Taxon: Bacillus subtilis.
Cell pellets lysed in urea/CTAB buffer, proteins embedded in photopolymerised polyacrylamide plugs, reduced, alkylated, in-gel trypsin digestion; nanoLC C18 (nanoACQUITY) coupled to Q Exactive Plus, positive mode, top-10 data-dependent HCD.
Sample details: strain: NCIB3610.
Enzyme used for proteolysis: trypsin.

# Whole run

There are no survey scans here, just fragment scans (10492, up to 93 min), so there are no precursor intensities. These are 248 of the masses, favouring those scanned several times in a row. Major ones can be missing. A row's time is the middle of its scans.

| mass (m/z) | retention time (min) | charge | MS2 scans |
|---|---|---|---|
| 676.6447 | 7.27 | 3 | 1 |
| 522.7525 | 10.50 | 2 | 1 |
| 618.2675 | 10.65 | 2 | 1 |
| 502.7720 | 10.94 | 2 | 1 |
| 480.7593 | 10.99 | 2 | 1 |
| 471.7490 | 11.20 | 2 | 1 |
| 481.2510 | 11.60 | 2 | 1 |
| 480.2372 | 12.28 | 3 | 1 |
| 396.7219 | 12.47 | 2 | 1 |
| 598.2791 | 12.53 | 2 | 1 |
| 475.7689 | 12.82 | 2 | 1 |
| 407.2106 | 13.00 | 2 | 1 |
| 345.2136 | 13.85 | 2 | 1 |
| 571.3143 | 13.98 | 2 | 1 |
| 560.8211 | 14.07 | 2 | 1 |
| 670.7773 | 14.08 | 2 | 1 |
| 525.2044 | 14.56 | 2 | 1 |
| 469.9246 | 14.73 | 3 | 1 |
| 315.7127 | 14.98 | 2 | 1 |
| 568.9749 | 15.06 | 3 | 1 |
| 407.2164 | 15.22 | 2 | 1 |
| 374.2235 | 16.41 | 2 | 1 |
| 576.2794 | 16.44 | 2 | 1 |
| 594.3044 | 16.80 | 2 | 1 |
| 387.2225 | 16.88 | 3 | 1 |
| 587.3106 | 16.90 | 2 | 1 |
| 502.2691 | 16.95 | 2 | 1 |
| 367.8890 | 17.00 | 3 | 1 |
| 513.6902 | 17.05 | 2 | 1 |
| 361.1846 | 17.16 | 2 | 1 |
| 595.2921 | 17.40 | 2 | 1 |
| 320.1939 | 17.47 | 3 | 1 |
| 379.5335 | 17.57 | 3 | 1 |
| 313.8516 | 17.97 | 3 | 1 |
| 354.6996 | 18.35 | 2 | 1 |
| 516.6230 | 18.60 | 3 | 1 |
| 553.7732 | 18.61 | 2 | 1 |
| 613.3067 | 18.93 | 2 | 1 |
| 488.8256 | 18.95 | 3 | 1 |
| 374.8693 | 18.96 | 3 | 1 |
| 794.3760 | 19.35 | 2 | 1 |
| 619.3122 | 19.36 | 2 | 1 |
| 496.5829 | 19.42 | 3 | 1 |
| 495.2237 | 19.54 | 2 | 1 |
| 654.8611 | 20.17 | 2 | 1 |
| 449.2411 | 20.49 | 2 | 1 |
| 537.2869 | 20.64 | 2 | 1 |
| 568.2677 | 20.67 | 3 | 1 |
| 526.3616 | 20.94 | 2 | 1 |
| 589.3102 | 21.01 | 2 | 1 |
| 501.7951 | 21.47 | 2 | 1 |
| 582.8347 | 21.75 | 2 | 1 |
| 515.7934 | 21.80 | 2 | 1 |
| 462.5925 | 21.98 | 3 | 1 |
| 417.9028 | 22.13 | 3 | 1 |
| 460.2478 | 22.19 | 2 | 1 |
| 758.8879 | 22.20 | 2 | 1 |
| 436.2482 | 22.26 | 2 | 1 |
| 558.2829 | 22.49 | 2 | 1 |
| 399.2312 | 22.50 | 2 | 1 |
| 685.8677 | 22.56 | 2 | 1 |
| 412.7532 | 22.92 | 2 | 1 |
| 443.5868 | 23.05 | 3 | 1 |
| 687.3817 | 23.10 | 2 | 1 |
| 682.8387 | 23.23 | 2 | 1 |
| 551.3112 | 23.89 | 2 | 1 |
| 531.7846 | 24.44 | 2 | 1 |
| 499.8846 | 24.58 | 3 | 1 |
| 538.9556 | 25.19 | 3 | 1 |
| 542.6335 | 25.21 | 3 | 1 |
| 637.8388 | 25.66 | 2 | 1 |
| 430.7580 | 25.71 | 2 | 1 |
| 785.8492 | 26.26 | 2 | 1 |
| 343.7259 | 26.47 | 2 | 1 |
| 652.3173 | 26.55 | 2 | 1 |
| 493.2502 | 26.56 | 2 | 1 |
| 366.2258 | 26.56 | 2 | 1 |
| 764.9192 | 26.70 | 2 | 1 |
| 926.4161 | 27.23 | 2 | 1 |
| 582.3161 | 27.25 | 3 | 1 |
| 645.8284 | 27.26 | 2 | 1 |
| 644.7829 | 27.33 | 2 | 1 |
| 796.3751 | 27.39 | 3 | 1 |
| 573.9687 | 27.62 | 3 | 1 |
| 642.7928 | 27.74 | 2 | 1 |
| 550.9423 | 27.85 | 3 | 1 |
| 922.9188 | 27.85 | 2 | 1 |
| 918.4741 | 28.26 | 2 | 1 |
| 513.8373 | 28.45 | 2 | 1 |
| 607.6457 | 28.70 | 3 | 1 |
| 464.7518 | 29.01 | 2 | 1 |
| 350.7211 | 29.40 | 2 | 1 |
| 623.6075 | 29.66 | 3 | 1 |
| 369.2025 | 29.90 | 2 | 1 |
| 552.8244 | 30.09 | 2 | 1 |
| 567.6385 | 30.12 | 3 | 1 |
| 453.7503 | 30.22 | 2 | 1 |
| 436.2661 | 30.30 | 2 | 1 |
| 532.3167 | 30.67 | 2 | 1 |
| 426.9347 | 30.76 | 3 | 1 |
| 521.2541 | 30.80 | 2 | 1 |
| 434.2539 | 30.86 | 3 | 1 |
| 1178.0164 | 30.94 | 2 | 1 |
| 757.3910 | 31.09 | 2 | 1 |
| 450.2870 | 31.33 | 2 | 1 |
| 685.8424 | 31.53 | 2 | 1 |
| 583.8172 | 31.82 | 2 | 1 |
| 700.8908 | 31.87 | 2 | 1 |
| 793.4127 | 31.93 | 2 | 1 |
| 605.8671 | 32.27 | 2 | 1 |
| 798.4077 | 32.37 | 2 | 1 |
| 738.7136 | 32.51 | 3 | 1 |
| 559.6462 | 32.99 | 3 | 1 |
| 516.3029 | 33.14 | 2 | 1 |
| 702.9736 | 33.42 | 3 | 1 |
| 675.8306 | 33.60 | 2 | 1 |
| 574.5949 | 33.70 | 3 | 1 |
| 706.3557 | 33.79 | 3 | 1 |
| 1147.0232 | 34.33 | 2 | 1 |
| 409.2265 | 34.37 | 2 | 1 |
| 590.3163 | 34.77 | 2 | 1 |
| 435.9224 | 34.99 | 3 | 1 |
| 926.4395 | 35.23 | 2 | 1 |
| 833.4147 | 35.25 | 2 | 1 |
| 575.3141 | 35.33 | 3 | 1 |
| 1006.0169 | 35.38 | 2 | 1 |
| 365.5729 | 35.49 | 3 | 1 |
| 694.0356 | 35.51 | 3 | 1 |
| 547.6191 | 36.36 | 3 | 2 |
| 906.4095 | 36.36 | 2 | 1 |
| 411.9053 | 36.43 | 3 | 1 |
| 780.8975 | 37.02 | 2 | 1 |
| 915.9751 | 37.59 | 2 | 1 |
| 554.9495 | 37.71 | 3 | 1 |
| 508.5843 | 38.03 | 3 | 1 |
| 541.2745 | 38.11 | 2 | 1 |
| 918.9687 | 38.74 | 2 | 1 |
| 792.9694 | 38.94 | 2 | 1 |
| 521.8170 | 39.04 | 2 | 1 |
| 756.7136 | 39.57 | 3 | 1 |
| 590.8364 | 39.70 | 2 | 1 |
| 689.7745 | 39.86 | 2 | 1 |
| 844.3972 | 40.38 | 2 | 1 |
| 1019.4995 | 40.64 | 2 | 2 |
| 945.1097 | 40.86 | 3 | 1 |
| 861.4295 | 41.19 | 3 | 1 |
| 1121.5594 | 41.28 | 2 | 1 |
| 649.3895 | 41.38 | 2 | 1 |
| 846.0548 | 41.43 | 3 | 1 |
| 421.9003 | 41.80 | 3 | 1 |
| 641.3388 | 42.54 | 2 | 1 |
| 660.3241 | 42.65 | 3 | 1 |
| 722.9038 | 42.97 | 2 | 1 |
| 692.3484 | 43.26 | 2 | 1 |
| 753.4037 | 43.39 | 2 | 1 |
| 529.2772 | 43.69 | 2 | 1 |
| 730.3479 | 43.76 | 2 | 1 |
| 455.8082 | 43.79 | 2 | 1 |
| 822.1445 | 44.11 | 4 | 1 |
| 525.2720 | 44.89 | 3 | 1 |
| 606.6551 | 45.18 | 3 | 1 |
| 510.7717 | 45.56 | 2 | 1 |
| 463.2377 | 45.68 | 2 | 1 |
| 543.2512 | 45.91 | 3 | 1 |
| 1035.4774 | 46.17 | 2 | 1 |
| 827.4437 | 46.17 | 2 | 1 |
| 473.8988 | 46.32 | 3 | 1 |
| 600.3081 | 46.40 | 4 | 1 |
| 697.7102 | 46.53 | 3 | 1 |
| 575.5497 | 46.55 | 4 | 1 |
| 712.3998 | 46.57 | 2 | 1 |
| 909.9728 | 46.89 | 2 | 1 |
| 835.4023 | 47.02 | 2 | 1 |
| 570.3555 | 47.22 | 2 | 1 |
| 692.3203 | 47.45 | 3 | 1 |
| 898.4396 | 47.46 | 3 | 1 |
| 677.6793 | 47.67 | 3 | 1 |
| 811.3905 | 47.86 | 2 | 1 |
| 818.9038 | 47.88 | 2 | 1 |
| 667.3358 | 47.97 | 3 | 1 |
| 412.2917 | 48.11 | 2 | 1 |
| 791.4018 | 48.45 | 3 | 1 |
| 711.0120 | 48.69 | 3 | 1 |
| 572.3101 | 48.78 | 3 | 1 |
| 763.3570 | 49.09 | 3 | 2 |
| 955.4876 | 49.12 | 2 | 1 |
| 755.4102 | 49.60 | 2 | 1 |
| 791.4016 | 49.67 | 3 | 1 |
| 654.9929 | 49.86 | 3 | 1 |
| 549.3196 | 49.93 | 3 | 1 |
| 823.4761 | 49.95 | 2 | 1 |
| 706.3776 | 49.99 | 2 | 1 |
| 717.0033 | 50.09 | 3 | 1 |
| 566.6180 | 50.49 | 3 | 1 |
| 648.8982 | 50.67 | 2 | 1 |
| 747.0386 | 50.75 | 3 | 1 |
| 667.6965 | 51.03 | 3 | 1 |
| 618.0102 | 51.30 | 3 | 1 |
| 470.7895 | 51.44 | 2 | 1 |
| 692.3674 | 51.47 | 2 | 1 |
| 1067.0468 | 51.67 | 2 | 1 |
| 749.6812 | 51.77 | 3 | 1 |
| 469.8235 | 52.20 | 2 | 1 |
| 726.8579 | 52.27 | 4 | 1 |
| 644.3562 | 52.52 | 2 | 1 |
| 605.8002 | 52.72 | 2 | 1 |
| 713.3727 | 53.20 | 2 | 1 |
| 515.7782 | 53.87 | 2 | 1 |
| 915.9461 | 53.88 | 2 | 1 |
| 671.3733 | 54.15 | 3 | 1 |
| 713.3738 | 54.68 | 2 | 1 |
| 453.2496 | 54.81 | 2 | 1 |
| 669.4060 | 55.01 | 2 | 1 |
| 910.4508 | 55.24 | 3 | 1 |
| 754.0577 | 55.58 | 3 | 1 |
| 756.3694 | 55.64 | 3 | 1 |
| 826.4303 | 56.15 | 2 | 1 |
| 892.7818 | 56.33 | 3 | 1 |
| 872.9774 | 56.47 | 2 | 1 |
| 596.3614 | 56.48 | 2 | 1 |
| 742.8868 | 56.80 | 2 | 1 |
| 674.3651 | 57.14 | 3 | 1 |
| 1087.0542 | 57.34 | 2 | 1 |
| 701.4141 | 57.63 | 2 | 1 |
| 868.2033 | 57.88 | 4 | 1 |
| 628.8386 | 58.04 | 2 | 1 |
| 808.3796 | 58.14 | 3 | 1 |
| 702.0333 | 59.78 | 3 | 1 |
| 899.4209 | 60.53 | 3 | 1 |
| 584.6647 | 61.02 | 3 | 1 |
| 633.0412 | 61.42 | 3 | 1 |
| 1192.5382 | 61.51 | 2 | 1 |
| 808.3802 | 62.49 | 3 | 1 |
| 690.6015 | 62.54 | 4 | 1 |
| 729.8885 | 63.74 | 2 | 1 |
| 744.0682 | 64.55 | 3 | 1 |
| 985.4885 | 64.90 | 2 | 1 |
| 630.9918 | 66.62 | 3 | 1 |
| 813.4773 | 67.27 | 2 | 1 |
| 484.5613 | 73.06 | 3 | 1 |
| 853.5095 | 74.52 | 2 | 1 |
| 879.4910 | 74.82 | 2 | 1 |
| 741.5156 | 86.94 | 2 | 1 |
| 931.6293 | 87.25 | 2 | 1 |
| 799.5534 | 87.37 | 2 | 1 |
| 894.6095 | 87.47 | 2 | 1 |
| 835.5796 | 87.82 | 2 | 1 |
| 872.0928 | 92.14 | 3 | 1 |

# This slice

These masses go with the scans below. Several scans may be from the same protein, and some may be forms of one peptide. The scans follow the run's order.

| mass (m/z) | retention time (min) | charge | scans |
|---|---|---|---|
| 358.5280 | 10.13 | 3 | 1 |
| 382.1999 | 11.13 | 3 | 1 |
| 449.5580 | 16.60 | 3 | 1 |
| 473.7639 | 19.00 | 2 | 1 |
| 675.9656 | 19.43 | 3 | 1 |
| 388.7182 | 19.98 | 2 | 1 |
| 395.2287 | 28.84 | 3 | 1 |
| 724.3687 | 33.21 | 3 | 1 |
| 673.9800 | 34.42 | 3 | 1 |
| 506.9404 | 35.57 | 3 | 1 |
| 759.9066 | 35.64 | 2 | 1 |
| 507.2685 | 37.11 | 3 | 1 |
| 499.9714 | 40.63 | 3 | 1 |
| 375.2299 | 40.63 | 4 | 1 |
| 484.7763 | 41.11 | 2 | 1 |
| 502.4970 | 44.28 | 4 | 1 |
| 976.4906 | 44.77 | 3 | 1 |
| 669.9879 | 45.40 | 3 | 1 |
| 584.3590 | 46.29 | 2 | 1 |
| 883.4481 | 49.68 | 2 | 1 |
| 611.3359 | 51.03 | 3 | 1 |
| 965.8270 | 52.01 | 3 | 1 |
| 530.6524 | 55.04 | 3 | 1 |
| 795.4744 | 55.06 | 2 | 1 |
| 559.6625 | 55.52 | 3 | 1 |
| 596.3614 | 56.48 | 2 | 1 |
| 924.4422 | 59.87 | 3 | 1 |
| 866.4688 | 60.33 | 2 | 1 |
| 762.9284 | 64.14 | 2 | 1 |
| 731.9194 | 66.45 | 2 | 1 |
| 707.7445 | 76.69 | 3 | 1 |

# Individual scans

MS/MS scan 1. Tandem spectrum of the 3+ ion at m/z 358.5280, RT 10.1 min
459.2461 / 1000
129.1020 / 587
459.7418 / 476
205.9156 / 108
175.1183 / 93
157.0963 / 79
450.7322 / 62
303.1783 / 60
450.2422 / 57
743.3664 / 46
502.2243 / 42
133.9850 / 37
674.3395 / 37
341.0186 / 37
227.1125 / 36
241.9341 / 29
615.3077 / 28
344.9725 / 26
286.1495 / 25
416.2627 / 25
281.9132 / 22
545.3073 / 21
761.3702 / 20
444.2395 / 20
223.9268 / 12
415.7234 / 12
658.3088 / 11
Explained peaks:
y1 +R 175.1183
y2 +Q 303.1783
y3 +I 416.2627
y4 +E 545.3073
y5 +E 674.3395
y6²⁺ +R 415.7234
y7²⁺ +S 459.2461
b2 +GV 157.0963
b6 658.3088
y2-NH3 286.1495
y7-H2O²⁺ 450.2422
y7-NH3²⁺ 450.7322
a2 129.1020
internal-SREE 502.2243
Proposed sequence: GVSREEIQR
Probability: 0.99

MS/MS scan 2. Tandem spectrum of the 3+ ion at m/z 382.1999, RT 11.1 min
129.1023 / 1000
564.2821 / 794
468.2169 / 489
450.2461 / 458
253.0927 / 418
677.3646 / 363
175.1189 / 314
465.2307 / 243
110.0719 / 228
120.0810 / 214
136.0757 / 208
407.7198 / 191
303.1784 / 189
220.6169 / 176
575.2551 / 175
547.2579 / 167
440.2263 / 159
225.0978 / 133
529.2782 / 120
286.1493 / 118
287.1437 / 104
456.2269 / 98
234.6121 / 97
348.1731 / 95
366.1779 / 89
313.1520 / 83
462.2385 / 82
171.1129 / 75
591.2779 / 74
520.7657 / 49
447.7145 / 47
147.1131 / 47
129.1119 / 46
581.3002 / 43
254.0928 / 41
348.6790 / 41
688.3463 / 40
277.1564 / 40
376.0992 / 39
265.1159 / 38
Explained peaks:
y1 +R 175.1189
y2 +Q 303.1784
y3 +F 450.2461
y4 +N 564.2821
y5 +L 677.3646
y6²⁺ +H 407.7198
y7²⁺ +D 465.2307
y8²⁺ +K 529.2782
b4 468.2169
b4²⁺ 234.6121
b5 +L 581.3002
b6²⁺ +N 348.1731
y2-NH3 286.1493
y4-NH3 547.2579
y7-H2O²⁺ 456.2269
y8-NH3²⁺ 520.7657
b3-H2O 313.1520
internal-DH-CO 225.0978
internal-DH 253.0927
internal-DHL 366.1779
imm H 110.0719
imm F 120.0810
imm R 129.1119
Proposed sequence: SKDHLNFQR
Probability: 0.99

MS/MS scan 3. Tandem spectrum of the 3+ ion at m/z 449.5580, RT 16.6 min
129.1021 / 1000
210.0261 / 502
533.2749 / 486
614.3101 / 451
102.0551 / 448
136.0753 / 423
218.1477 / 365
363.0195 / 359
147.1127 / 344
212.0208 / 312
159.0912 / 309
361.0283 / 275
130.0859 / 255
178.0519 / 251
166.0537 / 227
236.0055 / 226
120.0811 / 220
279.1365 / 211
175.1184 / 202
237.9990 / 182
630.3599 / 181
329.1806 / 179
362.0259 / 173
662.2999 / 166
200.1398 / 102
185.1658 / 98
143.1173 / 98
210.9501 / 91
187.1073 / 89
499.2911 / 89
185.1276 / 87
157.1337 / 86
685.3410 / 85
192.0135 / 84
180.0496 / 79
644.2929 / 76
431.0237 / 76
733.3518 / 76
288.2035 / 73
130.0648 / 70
Explained peaks:
y1 +K 147.1127
y2 +A 218.1477
y4 +WE 533.2749
y6 +AE 733.3518
b2 +KA 200.1398
b5 +LEG 499.2911
b6 +D 614.3101
b7 +A 685.3410
y1-H2O 129.1021
y1-NH3 130.0859
y3-H2O 329.1806
y5-H2O 644.2929
imm E 102.0551
imm W 159.0912
Proposed sequence: KALEGDAEWEAK
Probability: 0.99

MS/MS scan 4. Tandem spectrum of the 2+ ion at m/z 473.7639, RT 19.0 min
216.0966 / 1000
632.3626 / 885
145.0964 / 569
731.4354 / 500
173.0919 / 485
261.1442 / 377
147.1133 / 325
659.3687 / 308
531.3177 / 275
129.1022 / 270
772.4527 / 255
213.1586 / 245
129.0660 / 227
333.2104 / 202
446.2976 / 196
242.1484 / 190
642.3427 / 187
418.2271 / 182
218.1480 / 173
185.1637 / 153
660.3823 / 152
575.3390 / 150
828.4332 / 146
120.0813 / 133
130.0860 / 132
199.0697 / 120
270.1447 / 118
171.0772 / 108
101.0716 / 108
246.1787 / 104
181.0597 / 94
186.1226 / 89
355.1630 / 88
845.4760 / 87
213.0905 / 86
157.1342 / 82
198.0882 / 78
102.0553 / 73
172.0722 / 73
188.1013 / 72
Explained peaks:
y1 +K 147.1133
y2 +V 246.1787
y3 +S 333.2104
y4 +L 446.2976
y5 +E 575.3390
y6 +G 632.3626
y7 +V 731.4354
y8 +N 845.4760
b2 +TN 216.0966
y1-H2O 129.1022
y1-NH3 130.0860
y8-NH3 828.4332
b2-H2O 198.0882
b2-NH3 199.0697
b4-NH3 355.1630
a2 188.1013
imm E 102.0553
Proposed sequence: TNVGELSVK
Probability: 0.99

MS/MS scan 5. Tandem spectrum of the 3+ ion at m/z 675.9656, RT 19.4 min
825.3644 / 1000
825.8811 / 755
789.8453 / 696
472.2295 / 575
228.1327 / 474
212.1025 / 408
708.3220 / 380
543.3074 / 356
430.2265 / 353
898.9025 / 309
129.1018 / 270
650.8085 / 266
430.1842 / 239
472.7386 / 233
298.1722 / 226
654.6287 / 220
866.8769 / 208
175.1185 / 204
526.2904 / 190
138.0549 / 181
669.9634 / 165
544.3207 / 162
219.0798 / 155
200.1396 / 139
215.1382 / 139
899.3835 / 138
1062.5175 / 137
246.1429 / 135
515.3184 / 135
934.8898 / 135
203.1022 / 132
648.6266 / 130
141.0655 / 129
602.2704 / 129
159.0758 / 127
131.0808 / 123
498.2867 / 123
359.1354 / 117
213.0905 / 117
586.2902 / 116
Explained peaks:
y1 +R 175.1185
y8²⁺ 472.2295
y10²⁺ +ID 586.2902
y11²⁺ +Q(+0.98) 650.8085
y12²⁺ +D 708.3220
y13²⁺ +Y 789.8453
y14²⁺ +A 825.3644
y15²⁺ +M(+15.99) 898.9025
b2 +GT 159.0758
b2-H2O 141.0655
b3-H2O 212.1025
b4-H2O 359.1354
a2 131.0808
precursor-CH4SO³⁺ 654.6287
precursor-H2O³⁺ 669.9634
internal-AM(+15.99) 219.0798
Proposed sequence: GTAM(+15.99)AYDQ(+0.98)IDGAPEERER
Probability: 0.98

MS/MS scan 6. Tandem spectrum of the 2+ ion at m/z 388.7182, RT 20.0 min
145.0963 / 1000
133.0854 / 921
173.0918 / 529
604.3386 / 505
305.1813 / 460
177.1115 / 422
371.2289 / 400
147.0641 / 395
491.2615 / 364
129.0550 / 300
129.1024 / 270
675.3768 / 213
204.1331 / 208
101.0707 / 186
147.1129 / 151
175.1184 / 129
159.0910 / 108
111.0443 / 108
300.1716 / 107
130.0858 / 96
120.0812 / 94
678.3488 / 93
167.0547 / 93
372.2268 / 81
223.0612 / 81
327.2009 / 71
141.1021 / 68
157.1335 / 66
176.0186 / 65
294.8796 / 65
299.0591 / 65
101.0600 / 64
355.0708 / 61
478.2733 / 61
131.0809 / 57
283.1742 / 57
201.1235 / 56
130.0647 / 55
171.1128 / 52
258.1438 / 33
Explained peaks:
y1 +K 147.1129
y2 +G 204.1331
y3 +T 305.1813
y4 +W 491.2615
y5 +L 604.3386
y6 +A 675.3768
b2 +TA 173.0918
y1-H2O 129.1024
y1-NH3 130.0858
a2 145.0963
internal-LW 300.1716
imm W 159.0910
Proposed sequence: TALWTGK
Probability: 0.99

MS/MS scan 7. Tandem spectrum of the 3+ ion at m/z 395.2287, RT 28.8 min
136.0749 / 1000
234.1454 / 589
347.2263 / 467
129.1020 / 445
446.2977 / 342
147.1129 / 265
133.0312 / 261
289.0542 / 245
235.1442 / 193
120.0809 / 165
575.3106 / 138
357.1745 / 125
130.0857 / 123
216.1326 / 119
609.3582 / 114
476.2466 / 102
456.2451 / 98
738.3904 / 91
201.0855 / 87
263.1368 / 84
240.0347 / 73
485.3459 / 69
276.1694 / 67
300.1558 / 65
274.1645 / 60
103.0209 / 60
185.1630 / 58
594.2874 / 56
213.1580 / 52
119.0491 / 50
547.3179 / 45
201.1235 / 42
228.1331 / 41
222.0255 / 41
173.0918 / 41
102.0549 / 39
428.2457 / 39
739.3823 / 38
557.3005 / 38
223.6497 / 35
Explained peaks:
y1 +K 147.1129
y2 +S 234.1454
y3 +L 347.2263
y4 +V 446.2977
y4²⁺ 223.6497
y5 +Y 609.3582
b2 +FK 276.1694
b4 +AE 476.2466
b5 +V 575.3106
b6 +Y 738.3904
y1-H2O 129.1020
y1-NH3 130.0857
y2-H2O 216.1326
b5-H2O 557.3005
a5 547.3179
internal-AE-CO 173.0918
internal-VL-CO 185.1630
internal-AE 201.0855
internal-LS 201.1235
internal-VL 213.1580
internal-VY-CO 235.1442
internal-VY 263.1368
internal-AEV 300.1558
internal-KAEV 428.2457
imm E 102.0549
imm F 120.0809
imm Y 136.0749
Proposed sequence: FKAEVYVLSK
Probability: 0.99

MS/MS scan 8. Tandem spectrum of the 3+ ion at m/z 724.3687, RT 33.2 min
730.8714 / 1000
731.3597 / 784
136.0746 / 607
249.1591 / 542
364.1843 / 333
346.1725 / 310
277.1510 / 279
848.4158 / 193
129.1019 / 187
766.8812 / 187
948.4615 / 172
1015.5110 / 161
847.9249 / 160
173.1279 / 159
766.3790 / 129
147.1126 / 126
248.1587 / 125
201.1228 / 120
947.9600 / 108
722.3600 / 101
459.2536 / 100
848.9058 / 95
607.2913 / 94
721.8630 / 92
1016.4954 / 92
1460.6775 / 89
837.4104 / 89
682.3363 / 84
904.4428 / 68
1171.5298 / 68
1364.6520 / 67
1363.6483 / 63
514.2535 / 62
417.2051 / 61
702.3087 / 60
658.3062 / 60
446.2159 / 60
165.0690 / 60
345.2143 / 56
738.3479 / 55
Explained peaks:
y1 +K 147.1126
y2 +T 248.1587
y4 +HE 514.2535
y9 1015.5110
y12 +PNH 1363.6483
y12²⁺ 682.3363
y13²⁺ +P 730.8714
y14²⁺ +A 766.3790
y15²⁺ +Y 847.9249
y16²⁺ +I 904.4428
y17²⁺ +S 947.9600
b2 +LY 277.1510
b3 +S 364.1843
y1-H2O 129.1019
y13-H2O²⁺ 721.8630
y13-NH3²⁺ 722.3600
b3-H2O 346.1725
b4-H2O 459.2536
a2 249.1591
internal-SI-CO 173.1279
internal-SI 201.1228
imm Y 136.0746
y14²⁺ M+1 766.8812
y17²⁺ M+1 948.4615
y12 M+1 1364.6520
Proposed sequence: LYSIYAPPNHPFGTVHETK
Probability: 0.99

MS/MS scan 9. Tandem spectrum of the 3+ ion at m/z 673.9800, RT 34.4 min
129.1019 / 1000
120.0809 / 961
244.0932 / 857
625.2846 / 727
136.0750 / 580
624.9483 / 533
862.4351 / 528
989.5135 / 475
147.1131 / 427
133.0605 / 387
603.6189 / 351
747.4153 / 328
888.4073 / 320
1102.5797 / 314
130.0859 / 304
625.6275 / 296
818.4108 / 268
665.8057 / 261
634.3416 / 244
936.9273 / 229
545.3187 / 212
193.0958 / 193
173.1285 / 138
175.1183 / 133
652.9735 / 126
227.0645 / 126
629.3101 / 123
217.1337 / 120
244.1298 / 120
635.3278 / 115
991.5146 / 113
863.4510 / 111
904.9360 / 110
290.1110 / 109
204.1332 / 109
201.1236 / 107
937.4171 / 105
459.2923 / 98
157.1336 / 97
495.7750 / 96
Explained peaks:
y1 +K 147.1131
y6 634.3416
y7 +L 747.4153
y8 +D 862.4351
y9²⁺ +K 495.7750
y16²⁺ 888.4073
y17²⁺ +P 936.9273
b17²⁺ 937.4171
y1-H2O 129.1019
y1-NH3 130.0859
y17-CH4SO²⁺ 904.9360
a2 217.1337
imm F 120.0809
imm Y 136.0750
Proposed sequence: FPDM(+15.99)SSAYDKDLSSLAEK
Probability: 0.90

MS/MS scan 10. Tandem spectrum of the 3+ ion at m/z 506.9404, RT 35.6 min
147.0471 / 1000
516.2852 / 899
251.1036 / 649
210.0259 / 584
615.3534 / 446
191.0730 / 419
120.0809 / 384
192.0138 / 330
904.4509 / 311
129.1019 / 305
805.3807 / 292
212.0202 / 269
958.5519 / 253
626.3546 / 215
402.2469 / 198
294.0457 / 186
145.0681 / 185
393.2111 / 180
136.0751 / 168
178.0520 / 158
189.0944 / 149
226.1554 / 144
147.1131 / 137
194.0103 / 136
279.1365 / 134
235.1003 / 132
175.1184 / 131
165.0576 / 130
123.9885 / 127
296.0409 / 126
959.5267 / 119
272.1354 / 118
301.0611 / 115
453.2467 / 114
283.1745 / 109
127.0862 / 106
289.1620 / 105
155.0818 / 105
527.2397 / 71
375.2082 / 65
Explained peaks:
y1 +R 175.1184
y2 +N 289.1620
y3 +I 402.2469
y4 +N 516.2852
y5 +V 615.3534
y8 +PFV 958.5519
b7 805.3807
b8 +V 904.4509
y2-NH3 272.1354
a2 251.1036
internal-GP-CO 127.0862
internal-GP 155.0818
internal-PK 226.1554
internal-GPK 283.1745
imm F 120.0809
imm Y 136.0751
Proposed sequence: DYGPKPFVVNINR
Probability: 0.99

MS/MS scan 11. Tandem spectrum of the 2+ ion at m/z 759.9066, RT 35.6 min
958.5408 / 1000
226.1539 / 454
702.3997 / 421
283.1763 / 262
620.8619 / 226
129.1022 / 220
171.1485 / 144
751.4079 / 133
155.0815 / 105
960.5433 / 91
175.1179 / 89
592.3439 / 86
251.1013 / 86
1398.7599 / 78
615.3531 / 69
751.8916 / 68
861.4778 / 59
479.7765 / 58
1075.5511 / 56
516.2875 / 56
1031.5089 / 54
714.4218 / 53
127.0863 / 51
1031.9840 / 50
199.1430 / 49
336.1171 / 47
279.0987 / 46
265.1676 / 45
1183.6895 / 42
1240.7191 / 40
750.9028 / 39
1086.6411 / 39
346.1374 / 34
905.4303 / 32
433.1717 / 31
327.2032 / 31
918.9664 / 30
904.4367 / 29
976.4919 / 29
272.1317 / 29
The same neutral mass as scan 10, at another charge and at about the same time. The peaks in common include scan 10's y1, y4, y5 and y8.
Explained peaks:
y1 +R 175.1179
y4 +NIN 516.2875
y5 +V 615.3531
y6 +V 714.4218
y7 +F 861.4778
y8 +P 958.5408
y8²⁺ 479.7765
y9 +K 1086.6411
y10 +P 1183.6895
y10²⁺ 592.3439
y11 +G 1240.7191
y11²⁺ 620.8619
y12²⁺ +Y 702.3997
b2 +DY 279.0987
b3 +G 336.1171
b4 +P 433.1717
y2-NH3 272.1317
a2 251.1013
precursor-H2O²⁺ 750.9028
internal-GP-CO 127.0863
internal-GP 155.0815
internal-VV-CO 171.1485
internal-VV 199.1430
internal-PK 226.1539
internal-GPK 283.1763
internal-VNI 327.2032
Proposed sequence: DYGPKPFVVNINR
Probability: 0.99

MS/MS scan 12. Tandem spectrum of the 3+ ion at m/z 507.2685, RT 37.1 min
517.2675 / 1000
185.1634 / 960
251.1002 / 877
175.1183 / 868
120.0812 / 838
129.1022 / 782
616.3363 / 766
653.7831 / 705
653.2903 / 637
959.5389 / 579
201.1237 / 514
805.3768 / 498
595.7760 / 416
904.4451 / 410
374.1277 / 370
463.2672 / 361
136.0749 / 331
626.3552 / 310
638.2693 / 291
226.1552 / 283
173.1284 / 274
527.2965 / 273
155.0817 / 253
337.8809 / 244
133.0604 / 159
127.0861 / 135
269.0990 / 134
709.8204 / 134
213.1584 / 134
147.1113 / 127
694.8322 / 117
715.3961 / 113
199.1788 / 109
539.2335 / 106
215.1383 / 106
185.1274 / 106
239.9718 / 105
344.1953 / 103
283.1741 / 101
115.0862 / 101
Relative to scan 10, this peptide measures about 0.98 Da heavier. Recurring here: scan 10's b7, b8 and y1. Shifted by that mass: scan 10's y4 to 517.2675, y5 to 616.3363, y8 to 959.5389.
Explained peaks:
y1 +R 175.1183
y4 +NIN(+0.98) 517.2675
y5 +V 616.3363
y6 +V 715.3961
y8 +PF 959.5389
b7 805.3768
b8 +V 904.4451
a2 251.1002
internal-GP-CO 127.0861
internal-GP 155.0817
internal-GPK 283.1741
internal-PFV 344.1953
imm F 120.0812
imm Y 136.0749
Proposed sequence: DYGPKPFVVNIN(+0.98)R
Probability: 0.60
Could also be: DYGPKPFVVN(+0.98)INR (confidence 0.15)
The site of the modification is ambiguous.

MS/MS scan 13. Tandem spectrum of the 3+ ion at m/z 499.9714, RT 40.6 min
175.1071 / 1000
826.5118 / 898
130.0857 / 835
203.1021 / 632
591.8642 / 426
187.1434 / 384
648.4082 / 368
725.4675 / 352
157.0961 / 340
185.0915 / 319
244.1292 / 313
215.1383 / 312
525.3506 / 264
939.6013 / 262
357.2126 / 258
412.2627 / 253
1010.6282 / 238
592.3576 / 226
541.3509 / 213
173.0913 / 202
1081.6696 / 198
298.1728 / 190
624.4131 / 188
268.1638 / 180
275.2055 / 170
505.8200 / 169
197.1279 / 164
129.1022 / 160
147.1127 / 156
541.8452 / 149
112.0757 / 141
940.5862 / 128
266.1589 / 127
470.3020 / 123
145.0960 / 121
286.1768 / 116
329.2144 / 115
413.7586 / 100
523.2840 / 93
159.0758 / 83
Explained peaks:
y1 +K 147.1127
y2 +K 275.2055
y3 +H 412.2627
y4 +L 525.3506
y5 +V 624.4131
y6 +T 725.4675
y7 +T 826.5118
y7²⁺ 413.7586
y8 +I 939.6013
y8²⁺ 470.3020
y9 +A 1010.6282
y9²⁺ 505.8200
y10 +A 1081.6696
y11²⁺ +T 591.8642
y12²⁺ +L 648.4082
b2 +TT 203.1021
y1-H2O 129.1022
y1-NH3 130.0857
b2-H2O 185.0915
b3-H2O 298.1728
a2 175.1071
internal-TA-CO 145.0960
internal-TA 173.0913
internal-TL-CO 187.1434
internal-TL-H2O 197.1279
internal-TL 215.1383
internal-TAA 244.1292
internal-HK 266.1589
internal-LTA-H2O 268.1638
internal-LTA 286.1768
internal-LTAA 357.2126
Proposed sequence: TTLTAAITTVLHKK
Probability: 0.99

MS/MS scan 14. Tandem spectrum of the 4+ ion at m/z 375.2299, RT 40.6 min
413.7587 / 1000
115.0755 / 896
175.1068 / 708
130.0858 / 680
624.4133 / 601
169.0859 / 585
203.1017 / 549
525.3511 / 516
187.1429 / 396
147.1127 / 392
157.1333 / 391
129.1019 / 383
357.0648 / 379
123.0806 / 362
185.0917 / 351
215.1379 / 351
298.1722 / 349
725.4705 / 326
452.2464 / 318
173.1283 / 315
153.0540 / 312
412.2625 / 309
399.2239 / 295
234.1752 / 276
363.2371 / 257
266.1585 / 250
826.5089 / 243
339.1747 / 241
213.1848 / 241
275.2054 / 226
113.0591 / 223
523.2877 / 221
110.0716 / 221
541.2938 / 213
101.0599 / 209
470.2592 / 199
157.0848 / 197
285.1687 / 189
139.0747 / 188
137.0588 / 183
The same neutral mass as scan 13, at another charge and at about the same time. Recurring here: scan 13's y1, y2, y3, y4, y5, y6, y7 and y7²⁺.
Explained peaks:
y1 +K 147.1127
y2 +K 275.2054
y3 +H 412.2625
y4 +L 525.3511
y5 +V 624.4133
y6 +T 725.4705
y6²⁺ 363.2371
y7 +T 826.5089
y7²⁺ 413.7587
b2 +TT 203.1017
y1-H2O 129.1019
y1-NH3 130.0858
b2-H2O 185.0917
b3-H2O 298.1722
b4-H2O 399.2239
b5-H2O 470.2592
b6-H2O 541.2938
a2 175.1068
internal-TL-CO 187.1429
internal-TL 215.1379
internal-HK 266.1585
imm H 110.0716
Proposed sequence: TTLTAAITTVLHKK
Probability: 0.99

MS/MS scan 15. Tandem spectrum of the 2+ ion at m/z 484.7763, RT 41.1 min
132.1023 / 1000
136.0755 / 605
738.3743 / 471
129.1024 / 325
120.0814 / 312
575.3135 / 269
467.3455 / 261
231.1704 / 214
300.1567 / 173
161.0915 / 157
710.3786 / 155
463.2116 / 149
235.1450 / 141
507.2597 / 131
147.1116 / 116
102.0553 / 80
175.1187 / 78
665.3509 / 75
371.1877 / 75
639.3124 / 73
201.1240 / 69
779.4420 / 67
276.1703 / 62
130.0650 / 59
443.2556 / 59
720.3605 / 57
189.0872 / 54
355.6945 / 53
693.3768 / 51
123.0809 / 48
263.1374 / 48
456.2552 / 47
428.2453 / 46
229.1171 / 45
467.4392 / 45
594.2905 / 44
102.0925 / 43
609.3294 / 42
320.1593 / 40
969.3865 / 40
Against scan 7, this peptide measures about 215.13 Da lighter. The peaks in common include scan 7's b2, b5 and b6. Shifted by that mass: scan 7's y3 to 132.1023 (y1 here), y4 to 231.1704 (y2 here).
Explained peaks:
y1 +L 132.1023
y2 +V 231.1704
y6 693.3768
b2 +FK 276.1703
b5 +AEV 575.3135
b6 +Y 738.3743
b6-H2O 720.3605
internal-EV-CO 201.1240
internal-EV 229.1171
internal-VY-CO 235.1450
internal-VY 263.1374
internal-AEV 300.1567
internal-KAEV 428.2453
imm E 102.0553
imm F 120.0814
imm Y 136.0755
Proposed sequence: FKAEVYVL
Probability: 0.90

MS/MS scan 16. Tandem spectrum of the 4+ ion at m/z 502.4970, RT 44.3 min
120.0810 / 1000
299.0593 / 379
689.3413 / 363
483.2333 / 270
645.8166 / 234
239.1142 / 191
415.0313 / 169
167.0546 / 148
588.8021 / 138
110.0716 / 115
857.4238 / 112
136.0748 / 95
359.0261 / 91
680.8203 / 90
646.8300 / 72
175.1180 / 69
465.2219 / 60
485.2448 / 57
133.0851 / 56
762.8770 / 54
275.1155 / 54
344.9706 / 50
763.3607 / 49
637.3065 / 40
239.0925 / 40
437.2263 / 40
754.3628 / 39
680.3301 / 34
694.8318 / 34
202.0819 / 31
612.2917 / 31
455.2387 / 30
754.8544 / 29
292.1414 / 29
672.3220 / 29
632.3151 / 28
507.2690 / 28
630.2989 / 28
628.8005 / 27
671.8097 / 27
Explained peaks:
y1 +R 175.1180
y3 +YF 485.2448
y4 +F 632.3151
y6 +PQ 857.4238
y7²⁺ +R 507.2690
y8²⁺ +Y 588.8021
y9²⁺ +N 645.8166
y10²⁺ +S 689.3413
y11²⁺ +F 762.8770
b2 +HT 239.1142
b4 +PF 483.2333
b5 +F 630.2989
y9-NH3²⁺ 637.3065
y10-H2O²⁺ 680.3301
y10-NH3²⁺ 680.8203
y11-NH3²⁺ 754.3628
b4-H2O 465.2219
b5-H2O 612.2917
a4 455.2387
internal-SN 202.0819
imm H 110.0716
imm F 120.0810
imm Y 136.0748
Proposed sequence: HTPFFSNYRPQFYFR
Probability: 0.99

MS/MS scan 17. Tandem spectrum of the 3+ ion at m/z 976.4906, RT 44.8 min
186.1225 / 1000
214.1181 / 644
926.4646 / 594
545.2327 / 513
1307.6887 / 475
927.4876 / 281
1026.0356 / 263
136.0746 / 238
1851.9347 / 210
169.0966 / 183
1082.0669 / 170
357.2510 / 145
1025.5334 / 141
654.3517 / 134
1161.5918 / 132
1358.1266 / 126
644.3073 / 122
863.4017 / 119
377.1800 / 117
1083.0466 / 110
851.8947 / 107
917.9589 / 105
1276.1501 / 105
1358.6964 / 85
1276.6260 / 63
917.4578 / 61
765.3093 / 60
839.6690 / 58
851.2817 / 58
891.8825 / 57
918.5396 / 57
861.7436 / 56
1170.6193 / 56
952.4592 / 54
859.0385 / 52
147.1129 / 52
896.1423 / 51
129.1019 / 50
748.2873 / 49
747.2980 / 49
Explained peaks:
y1 +K 147.1129
y3 +PL 357.2510
y12 1307.6887
y12²⁺ 654.3517
y17 1851.9347
y17²⁺ 926.4646
y19²⁺ +VV 1025.5334
y20²⁺ +I 1082.0669
y24²⁺ 1276.1501
b2 +NV 214.1181
b3 +Y 377.1800
b7 765.3093
y1-H2O 129.1019
y17-H2O²⁺ 917.4578
y17-NH3²⁺ 917.9589
b7-H2O 747.2980
b7-NH3 748.2873
a2 186.1225
internal-PA 169.0966
internal-PAGTW(+31.99) 545.2327
imm Y 136.0746
y19²⁺ M+1 1026.0356
Proposed sequence: NVYDDSAIVVPAGTW(+31.99)HNVINTGNTPLK
Probability: 0.35

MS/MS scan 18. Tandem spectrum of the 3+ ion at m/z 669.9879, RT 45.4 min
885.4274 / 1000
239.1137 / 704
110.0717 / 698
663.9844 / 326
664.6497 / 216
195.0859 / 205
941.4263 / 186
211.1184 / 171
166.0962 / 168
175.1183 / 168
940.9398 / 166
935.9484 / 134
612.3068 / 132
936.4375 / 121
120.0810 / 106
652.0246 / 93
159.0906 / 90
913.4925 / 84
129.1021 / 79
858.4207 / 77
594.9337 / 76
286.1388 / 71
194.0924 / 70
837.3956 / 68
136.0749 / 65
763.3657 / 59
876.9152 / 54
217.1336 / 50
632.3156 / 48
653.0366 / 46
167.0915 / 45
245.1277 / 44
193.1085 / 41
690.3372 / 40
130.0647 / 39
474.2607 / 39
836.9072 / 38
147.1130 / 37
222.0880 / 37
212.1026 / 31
Against scan 16, the neutral mass is about 0.98 Da heavier. Shared peaks include scan 16's b2, y1 and y4. Moved by the same mass, divided by the ion's charge: scan 16's y6 to 858.4207, y11²⁺ to 763.3657.
Explained peaks:
y1 +R 175.1183
y4 +FYF 632.3156
y6 +PQ(+0.98) 858.4207
y11²⁺ 763.3657
y12²⁺ +F 836.9072
y13²⁺ +P 885.4274
y14²⁺ +T 935.9484
b2 +HT 239.1137
y13-NH3²⁺ 876.9152
a2 211.1184
precursor-H2O³⁺ 663.9844
internal-PF-CO 217.1336
internal-PF 245.1277
imm H 110.0717
imm F 120.0810
imm Y 136.0749
Proposed sequence: HTPFFSNYRPQ(+0.98)FYFR
Probability: 0.95

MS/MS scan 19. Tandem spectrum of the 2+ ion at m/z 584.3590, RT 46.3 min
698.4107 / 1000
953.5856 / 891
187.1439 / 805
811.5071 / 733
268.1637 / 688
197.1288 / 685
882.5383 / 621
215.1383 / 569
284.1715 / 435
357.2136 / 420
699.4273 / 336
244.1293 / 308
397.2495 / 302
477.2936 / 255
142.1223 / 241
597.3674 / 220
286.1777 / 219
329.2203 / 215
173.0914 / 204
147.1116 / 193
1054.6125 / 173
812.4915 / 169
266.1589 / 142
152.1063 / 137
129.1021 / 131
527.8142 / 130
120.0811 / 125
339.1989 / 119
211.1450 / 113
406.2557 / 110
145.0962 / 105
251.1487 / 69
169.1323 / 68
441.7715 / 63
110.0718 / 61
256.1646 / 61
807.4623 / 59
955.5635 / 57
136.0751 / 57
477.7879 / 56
Explained peaks:
y1 +K 147.1116
y2 +H 284.1715
y3 +L 397.2495
y5 +TV 597.3674
y6 +T 698.4107
y7 +I 811.5071
y7²⁺ 406.2557
y8 +A 882.5383
y8²⁺ 441.7715
y9 +A 953.5856
y9²⁺ 477.2936
y10 +T 1054.6125
y10²⁺ 527.8142
b2 +LT 215.1383
b3 +A 286.1777
b4 +A 357.2136
y1-H2O 129.1021
y2-H2O 266.1589
b2-H2O 197.1288
b3-H2O 268.1637
b4-H2O 339.1989
a2 187.1439
internal-TA-CO 145.0962
internal-TA 173.0914
internal-TAA 244.1293
internal-LH 251.1487
internal-AAI 256.1646
imm H 110.0718
Proposed sequence: LTAAITTVLHK
Probability: 0.99

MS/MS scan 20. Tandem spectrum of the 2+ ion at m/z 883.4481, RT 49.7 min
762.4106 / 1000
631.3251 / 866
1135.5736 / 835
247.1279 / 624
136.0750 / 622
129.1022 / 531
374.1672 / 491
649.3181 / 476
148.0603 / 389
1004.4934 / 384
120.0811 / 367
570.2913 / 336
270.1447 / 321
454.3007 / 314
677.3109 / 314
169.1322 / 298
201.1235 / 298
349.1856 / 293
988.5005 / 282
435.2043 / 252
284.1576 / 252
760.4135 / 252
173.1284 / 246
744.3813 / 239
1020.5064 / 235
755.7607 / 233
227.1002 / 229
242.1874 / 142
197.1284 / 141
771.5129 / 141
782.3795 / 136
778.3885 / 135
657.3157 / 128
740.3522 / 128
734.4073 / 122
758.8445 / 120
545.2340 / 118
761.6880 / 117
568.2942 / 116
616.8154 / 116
Explained peaks:
y1 +E 148.0603
y2 +V 247.1279
y4 +ST 435.2043
y6 +PV 631.3251
y7 +F 778.3885
y9 +PE 1004.4934
b2 +LK 242.1874
b5 +YED 649.3181
b6 +I 762.4106
b8 +PE 988.5005
b9 +F 1135.5736
b9²⁺ 568.2942
b10²⁺ +P 616.8154
b6-H2O 744.3813
a6 734.4073
internal-PV-CO 169.1322
internal-TV-CO 173.1284
internal-PV 197.1284
internal-TV 201.1235
internal-PEFPV 570.2913
imm F 120.0811
imm Y 136.0750
Proposed sequence: LKYEDIPEFPVSTVE
Probability: 0.99

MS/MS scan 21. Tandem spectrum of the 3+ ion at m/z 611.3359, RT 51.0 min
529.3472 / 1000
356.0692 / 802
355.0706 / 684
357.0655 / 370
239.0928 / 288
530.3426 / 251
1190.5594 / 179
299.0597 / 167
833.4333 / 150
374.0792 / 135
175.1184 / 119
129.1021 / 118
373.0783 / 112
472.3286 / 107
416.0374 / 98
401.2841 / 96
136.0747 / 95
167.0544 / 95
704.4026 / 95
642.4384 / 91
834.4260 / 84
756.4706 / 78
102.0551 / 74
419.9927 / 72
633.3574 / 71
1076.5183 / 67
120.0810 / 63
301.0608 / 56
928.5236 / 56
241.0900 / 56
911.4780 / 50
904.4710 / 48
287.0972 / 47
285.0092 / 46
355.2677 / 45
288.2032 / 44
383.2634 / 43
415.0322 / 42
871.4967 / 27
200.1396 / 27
Explained peaks:
y1 +R 175.1184
y2 +L 288.2032
y3 +L 401.2841
y4 +A 472.3286
y5 +G 529.3472
y6 +I 642.4384
y7 +N 756.4706
y8 +D 871.4967
y9 +G 928.5236
b3 +KLL 355.2677
b5 +DY 633.3574
b6 +A 704.4026
b7 +E 833.4333
b8 +A 904.4710
b10 +GD 1076.5183
b11 +N 1190.5594
y9-NH3 911.4780
internal-GDN 287.0972
imm E 102.0551
imm Y 136.0747
Proposed sequence: KLLDYAEAGDNIGALLR
Probability: 0.99

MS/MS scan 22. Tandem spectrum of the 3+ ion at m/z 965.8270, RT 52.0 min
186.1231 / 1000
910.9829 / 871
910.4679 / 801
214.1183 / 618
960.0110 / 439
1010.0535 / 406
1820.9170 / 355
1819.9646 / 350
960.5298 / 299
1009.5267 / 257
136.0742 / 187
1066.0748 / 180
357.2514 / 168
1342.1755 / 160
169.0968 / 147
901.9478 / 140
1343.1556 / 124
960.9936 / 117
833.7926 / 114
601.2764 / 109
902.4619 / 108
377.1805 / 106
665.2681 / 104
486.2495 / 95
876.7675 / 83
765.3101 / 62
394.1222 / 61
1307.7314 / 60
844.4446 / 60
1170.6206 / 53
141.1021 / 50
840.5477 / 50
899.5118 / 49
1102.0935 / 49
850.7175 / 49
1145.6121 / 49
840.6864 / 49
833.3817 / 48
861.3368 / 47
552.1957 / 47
Explained peaks:
y3 +PLK 357.2514
y8 844.4446
y12 1307.7314
y17 1819.9646
y17²⁺ 910.4679
y18²⁺ +V 960.0110
y19²⁺ +V 1009.5267
y20²⁺ +I 1066.0748
b2 +NV 214.1183
b3 +Y 377.1805
b7 765.3101
y17-NH3²⁺ 901.9478
a2 186.1231
internal-PA-CO 141.1021
internal-PA 169.0968
internal-YDD 394.1222
imm Y 136.0742
Proposed sequence: NVYDDSAIVVPAGTWHNVINTGNTPLK
Probability: 0.90

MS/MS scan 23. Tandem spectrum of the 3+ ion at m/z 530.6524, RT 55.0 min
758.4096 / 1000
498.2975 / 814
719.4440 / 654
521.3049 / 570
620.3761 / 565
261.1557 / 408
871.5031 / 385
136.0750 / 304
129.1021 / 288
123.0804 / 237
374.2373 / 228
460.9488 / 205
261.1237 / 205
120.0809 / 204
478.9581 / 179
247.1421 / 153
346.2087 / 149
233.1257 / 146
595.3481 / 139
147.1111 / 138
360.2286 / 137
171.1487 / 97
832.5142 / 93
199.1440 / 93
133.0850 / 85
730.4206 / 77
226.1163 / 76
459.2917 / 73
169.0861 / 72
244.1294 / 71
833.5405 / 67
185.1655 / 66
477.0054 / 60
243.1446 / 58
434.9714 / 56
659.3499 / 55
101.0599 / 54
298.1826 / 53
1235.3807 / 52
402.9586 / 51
Explained peaks:
y1 +K 147.1111
y2 +N 261.1557
y3 +L 374.2373
y4 +F 521.3049
y5 +V 620.3761
y6 +V 719.4440
y6²⁺ 360.2286
y7 +I 832.5142
b2 +KN 243.1446
b5 +VGV 498.2975
b6 +P 595.3481
b6²⁺ 298.1826
b7 +Y 758.4096
b8 +I 871.5031
y1-H2O 129.1021
y2-NH3 244.1294
b2-NH3 226.1163
a7 730.4206
internal-VV-CO 171.1487
internal-VV 199.1440
internal-PY-CO 233.1257
internal-VF 247.1421
internal-PY 261.1237
internal-VVF 346.2087
internal-IVVF 459.2917
imm F 120.0809
imm Y 136.0750
Proposed sequence: KNVGVPYIVVFLNK
Probability: 0.99

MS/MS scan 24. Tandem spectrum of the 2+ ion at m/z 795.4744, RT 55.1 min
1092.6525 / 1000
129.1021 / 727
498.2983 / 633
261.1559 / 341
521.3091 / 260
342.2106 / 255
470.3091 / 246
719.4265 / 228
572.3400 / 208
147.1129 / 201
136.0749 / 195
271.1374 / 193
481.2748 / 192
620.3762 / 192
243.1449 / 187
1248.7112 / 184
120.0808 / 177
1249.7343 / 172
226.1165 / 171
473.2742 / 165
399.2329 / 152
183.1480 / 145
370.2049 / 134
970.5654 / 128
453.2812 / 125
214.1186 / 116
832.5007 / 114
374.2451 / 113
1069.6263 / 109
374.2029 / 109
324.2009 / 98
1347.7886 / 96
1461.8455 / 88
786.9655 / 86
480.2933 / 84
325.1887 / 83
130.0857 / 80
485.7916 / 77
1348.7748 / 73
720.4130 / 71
The same neutral mass as scan 23, at another charge and at about the same time. The peaks in common include scan 23's b2, b5, y1, y2, y3, y4 and y5.
Explained peaks:
y1 +K 147.1129
y2 +N 261.1559
y3 +L 374.2451
y4 +F 521.3091
y5 +V 620.3762
y9 1092.6525
y11 +GV 1248.7112
y12 +V 1347.7886
y13 +N 1461.8455
b2 +KN 243.1449
b3 +V 342.2106
b4 +G 399.2329
b5 +V 498.2983
b9 970.5654
b9²⁺ 485.7916
b10 +V 1069.6263
y1-H2O 129.1021
y1-NH3 130.0857
b2-NH3 226.1165
b3-H2O 324.2009
b3-NH3 325.1887
b5-H2O 480.2933
b5-NH3 481.2748
a5 470.3091
precursor-NH3²⁺ 786.9655
internal-NV 214.1186
internal-NVG 271.1374
internal-NVGV 370.2049
internal-VPYI 473.2742
internal-PYIVV 572.3400
imm F 120.0808
imm Y 136.0749
Proposed sequence: KNVGVPYIVVFLNK
Probability: 0.99

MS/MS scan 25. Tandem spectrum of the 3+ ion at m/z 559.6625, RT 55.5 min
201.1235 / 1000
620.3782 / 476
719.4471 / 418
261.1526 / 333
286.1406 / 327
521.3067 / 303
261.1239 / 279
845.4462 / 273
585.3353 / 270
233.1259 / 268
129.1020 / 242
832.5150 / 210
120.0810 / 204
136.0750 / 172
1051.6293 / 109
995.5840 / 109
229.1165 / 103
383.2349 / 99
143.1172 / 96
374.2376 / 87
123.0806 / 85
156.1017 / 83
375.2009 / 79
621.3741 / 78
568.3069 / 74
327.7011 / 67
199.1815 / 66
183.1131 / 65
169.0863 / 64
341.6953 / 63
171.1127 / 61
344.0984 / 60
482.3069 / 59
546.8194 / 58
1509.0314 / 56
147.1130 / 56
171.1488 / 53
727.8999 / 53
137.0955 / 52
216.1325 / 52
Against scan 23, this peptide measures about 87.03 Da heavier. Recurring here: that scan's y1, y2, y3, y4, y5, y6 and y7. Moved by the same mass, divided by the ion's charge: scan 23's b5 to 585.3353 (b6 here), b6²⁺ to 341.6953 (b7²⁺ here), b7 to 845.4462 (b8 here).
Explained peaks:
y1 +K 147.1130
y2 +N 261.1526
y3 +L 374.2376
y4 +F 521.3067
y5 +V 620.3782
y6 +V 719.4471
y7 +I 832.5150
y8 +Y 995.5840
y9²⁺ +P 546.8194
b2 +SK 216.1325
b6 585.3353
b7²⁺ +P 341.6953
b8 +Y 845.4462
y1-H2O 129.1020
b6-NH3 568.3069
internal-PY-CO 233.1259
internal-PY 261.1239
internal-FLN 375.2009
imm F 120.0810
imm Y 136.0750
Proposed sequence: SKNVGVPYIVVFLNK
Probability: 0.99

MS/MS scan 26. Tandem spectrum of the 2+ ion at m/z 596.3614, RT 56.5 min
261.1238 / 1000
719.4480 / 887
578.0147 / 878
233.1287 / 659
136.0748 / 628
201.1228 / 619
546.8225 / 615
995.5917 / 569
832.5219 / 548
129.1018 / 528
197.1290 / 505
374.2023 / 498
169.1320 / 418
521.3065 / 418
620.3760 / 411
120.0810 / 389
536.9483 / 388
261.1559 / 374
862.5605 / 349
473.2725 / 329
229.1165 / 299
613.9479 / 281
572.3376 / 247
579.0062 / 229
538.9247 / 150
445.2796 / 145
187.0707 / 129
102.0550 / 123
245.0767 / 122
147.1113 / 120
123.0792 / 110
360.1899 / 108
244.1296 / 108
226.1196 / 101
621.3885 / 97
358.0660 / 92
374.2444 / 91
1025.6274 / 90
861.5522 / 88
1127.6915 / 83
Compared with scan 24, the neutral mass is about 398.23 Da lighter. The peaks in common include scan 24's y1, y2, y3, y4 and y5. Shifted by that mass: that scan's b9 to 572.3376 (b5 here).
Explained peaks:
y1 +K 147.1113
y2 +N 261.1559
y3 +L 374.2444
y4 +F 521.3065
y5 +V 620.3760
y6 +V 719.4480
y7 +I 832.5219
y8 +Y 995.5917
y9²⁺ +P 546.8225
b2 +VP 197.1290
b3 +Y 360.1899
b4 +I 473.2725
b5 +V 572.3376
y1-H2O 129.1018
y2-NH3 244.1296
a2 169.1320
a4 445.2796
internal-PY-CO 233.1287
internal-PY 261.1238
imm F 120.0810
imm Y 136.0748
Proposed sequence: VPYIVVFLNK
Probability: 0.99

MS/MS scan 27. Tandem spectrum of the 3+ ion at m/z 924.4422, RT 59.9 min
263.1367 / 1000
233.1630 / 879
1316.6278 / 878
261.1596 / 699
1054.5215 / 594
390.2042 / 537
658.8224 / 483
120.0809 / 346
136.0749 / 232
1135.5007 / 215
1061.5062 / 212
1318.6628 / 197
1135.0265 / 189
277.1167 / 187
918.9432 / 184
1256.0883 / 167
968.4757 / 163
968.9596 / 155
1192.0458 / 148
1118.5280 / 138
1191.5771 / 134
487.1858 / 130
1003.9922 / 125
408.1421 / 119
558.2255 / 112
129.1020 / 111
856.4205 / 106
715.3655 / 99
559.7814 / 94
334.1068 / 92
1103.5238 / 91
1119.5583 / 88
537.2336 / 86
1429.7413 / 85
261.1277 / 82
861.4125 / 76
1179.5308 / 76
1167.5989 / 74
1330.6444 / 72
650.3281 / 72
Explained peaks:
y2 +PF 263.1367
y9 1118.5280
y9²⁺ 559.7814
y11 +PT 1316.6278
y11²⁺ 658.8224
y12 +I 1429.7413
y12²⁺ 715.3655
y14²⁺ +EY 861.4125
y15²⁺ +D 918.9432
y16²⁺ +V 968.4757
y17²⁺ +A 1003.9922
y18²⁺ +D 1061.5062
y19²⁺ +M(+15.99) 1135.0265
y20²⁺ +L 1191.5771
y21²⁺ +E 1256.0883
b2 +IF 261.1596
b3 +E 390.2042
b5 +LM(+15.99) 650.3281
b10 1179.5308
a2 233.1630
internal-LM(+15.99) 261.1277
internal-M(+15.99)DA 334.1068
internal-DEY 408.1421
imm F 120.0809
imm Y 136.0749
Proposed sequence: IFELM(+15.99)DAVDEYIPTPERDTEKPF
Probability: 0.99

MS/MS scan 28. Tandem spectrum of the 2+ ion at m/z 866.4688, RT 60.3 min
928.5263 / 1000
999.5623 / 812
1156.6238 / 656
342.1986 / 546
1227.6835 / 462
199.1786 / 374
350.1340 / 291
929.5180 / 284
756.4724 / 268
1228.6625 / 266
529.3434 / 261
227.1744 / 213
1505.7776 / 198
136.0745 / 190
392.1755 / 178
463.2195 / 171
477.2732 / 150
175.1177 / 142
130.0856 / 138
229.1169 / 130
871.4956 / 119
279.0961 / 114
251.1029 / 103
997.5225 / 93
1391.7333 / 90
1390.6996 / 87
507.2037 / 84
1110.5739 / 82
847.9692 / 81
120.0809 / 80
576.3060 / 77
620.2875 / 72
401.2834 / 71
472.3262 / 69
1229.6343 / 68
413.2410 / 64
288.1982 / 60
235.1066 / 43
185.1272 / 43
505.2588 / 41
Explained peaks:
y1 +R 175.1177
y2 +L 288.1982
y3 +L 401.2834
y11 1156.6238
y12 +A 1227.6835
y13 +Y 1390.6996
y14 +D 1505.7776
b2 +LL 227.1744
b3 +D 342.1986
b4 +Y 505.2588
b5 +A 576.3060
a2 199.1786
internal-DYA 350.1340
internal-LDY 392.1755
imm Y 136.0745
Proposed sequence: LLDYAEAGDNIGVLLR
Probability: 0.90

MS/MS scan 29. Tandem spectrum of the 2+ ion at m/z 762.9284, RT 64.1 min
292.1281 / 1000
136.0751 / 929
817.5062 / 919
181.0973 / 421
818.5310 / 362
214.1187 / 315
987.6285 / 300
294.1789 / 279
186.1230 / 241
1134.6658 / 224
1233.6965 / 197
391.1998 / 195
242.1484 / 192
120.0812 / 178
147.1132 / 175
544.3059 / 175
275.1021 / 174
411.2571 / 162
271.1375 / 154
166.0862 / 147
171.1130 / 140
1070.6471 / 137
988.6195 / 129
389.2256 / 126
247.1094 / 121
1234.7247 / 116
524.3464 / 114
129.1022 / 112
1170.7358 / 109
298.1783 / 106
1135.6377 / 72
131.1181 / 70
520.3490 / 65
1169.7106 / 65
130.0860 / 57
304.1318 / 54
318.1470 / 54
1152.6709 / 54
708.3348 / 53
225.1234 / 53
Explained peaks:
y1 +K 147.1132
y2 +F 294.1789
y4 +LI 520.3490
y7 +PSL 817.5062
y9 +GI 987.6285
y10 +M(+15.99) 1134.6658
b2 +YQ 292.1281
b3 +V 391.1998
b6 +M(+15.99)GI 708.3348
y1-H2O 129.1022
y1-NH3 130.0860
b2-NH3 275.1021
internal-GI 171.1130
internal-VM(+15.99) 247.1094
internal-IPS 298.1783
internal-VM(+15.99)G 304.1318
internal-M(+15.99)GI 318.1470
internal-IPSL 411.2571
internal-PSLLI 524.3464
imm F 120.0812
imm Y 136.0751
Proposed sequence: YQVM(+15.99)GIPSLLIFK
Probability: 0.99

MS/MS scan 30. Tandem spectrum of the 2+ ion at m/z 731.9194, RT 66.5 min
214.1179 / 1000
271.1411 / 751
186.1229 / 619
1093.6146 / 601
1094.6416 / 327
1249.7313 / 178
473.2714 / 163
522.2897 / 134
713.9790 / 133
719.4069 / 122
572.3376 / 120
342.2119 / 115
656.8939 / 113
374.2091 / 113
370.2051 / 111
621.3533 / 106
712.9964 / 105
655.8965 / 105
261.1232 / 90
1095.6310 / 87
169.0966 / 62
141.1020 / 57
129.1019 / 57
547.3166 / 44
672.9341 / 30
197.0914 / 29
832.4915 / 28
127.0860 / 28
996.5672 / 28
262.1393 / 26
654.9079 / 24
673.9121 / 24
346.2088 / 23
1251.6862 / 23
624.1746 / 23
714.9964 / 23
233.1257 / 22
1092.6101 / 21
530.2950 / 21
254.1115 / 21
Explained peaks:
y2 +N(+0.98)K 262.1393
y4 +FL 522.2897
y5 +V 621.3533
y8 +YIV 996.5672
y9 +P 1093.6146
y9²⁺ 547.3166
y11 +GV 1249.7313
b2 +NV 214.1179
b3 +G 271.1411
b4 +V 370.2051
y1-H2O 129.1019
b2-NH3 197.0914
b3-NH3 254.1115
a2 186.1229
a4 342.2119
internal-PY-CO 233.1257
internal-PY 261.1232
internal-VVF 346.2088
internal-VPYI 473.2714
internal-PYIVV 572.3376
internal-PYIVVF 719.4069
Proposed sequence: NVGVPYIVVFLN(+0.98)K
Probability: 0.99

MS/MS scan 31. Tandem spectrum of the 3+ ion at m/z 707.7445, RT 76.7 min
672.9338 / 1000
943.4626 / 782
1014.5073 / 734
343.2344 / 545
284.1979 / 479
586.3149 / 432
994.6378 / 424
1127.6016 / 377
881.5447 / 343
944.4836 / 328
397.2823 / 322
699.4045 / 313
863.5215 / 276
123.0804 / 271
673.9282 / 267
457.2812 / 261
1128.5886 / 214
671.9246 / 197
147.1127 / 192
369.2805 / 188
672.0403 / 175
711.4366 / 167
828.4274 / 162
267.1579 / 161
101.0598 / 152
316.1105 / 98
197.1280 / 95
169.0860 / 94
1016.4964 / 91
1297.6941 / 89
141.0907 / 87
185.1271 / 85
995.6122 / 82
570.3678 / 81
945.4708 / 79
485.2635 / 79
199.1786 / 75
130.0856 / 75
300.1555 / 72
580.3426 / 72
Explained peaks:
y1 +K 147.1127
y3 +PV 343.2344
y4 +N 457.2812
y5 +E 586.3149
y6 +I 699.4045
y8 +DE 943.4626
y9 +A 1014.5073
y10 +L 1127.6016
y12 +GI 1297.6941
b3 +IGL 284.1979
b4 +I 397.2823
b8 711.4366
b10 +LG 881.5447
b11 +I 994.6378
y1-NH3 130.0856
b10-H2O 863.5215
internal-LA 185.1271
internal-PV 197.1280
internal-LAD 300.1555
Proposed sequence: IGLILGSGLGILADEIENPVK
Probability: 0.99

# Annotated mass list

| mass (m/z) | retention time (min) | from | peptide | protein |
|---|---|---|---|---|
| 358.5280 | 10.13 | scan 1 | GVSREEIQR | tuf |
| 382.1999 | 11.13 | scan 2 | SKDHLNFQR | yrkC |
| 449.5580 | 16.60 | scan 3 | KALEGDAEWEAK | tuf |
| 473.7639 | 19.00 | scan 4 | TNVGELSVK | lysS |
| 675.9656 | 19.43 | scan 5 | GTAM(+15.99)AYDQ(+0.98)IDGAPEERER | tuf |
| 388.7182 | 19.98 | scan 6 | TALWTGK | yrkC |
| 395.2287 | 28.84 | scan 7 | FKAEVYVLSK | tuf |
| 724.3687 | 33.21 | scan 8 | LYSIYAPPNHPFGTVHETK | yrkC |
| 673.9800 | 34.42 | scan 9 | FPDM(+15.99)SSAYDKDLSSLAEK | punA |
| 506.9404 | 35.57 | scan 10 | DYGPKPFVVNINR | yrkC |
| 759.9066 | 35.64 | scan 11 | DYGPKPFVVNINR | yrkC |
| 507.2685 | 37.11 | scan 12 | DYGPKPFVVNIN(+0.98)R (uncertain) | yrkC, if the peptide is right |
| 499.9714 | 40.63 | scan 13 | TTLTAAITTVLHKK | tuf |
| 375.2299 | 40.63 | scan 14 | TTLTAAITTVLHKK | tuf |
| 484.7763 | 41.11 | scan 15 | FKAEVYVL | tuf |
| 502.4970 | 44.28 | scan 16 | HTPFFSNYRPQFYFR | tuf |
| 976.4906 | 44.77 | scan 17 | NVYDDSAIVVPAGTW(+31.99)HNVINTGNTPLK (only a guess) | yrkC, if the peptide is right |
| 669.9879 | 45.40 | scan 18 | HTPFFSNYRPQ(+0.98)FYFR | tuf |
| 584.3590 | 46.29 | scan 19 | LTAAITTVLHK | tuf |
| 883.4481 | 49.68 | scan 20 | LKYEDIPEFPVSTVE | punA |
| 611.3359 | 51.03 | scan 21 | KLLDYAEAGDNIGALLR | tuf |
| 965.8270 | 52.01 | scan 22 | NVYDDSAIVVPAGTWHNVINTGNTPLK | yrkC |
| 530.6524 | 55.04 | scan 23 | KNVGVPYIVVFLNK | tuf |
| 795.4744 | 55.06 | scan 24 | KNVGVPYIVVFLNK | tuf |
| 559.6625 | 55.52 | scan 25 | SKNVGVPYIVVFLNK | tuf |
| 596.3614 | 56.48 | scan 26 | VPYIVVFLNK | tuf |
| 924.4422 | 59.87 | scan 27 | IFELM(+15.99)DAVDEYIPTPERDTEKPF | tuf |
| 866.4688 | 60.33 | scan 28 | LLDYAEAGDNIGVLLR | a variant or close relative of tuf |
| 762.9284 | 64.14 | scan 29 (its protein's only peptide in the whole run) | YQVM(+15.99)GIPSLLIFK | ydbP (rests on one peptide) |
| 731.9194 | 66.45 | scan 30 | NVGVPYIVVFLN(+0.98)K | tuf |
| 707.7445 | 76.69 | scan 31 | IGLILGSGLGILADEIENPVK | punA |

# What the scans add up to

- Scans 1, 3, 5, 7, 13, 14, 15, 16, 18, 19, 21, 23, 24, 25, 26, 27, 28 and 30: 15 peptides of Elongation factor Tu (tuf, P33166) or of its close relatives.
- Scans 2, 6, 8, 10, 11 and 22: 5 peptides of Uncharacterized protein YrkC (yrkC, P54430). These scans cover residues 55-67, 77-83 and 124-178 of its 186 residues. Scans 12 and 17 may belong here too.
- Scans 9, 20 and 31: 3 peptides of Purine nucleoside phosphorylase 1 (punA, P46354). These scans cover residues 22-57 and 151-168 of its 271 residues.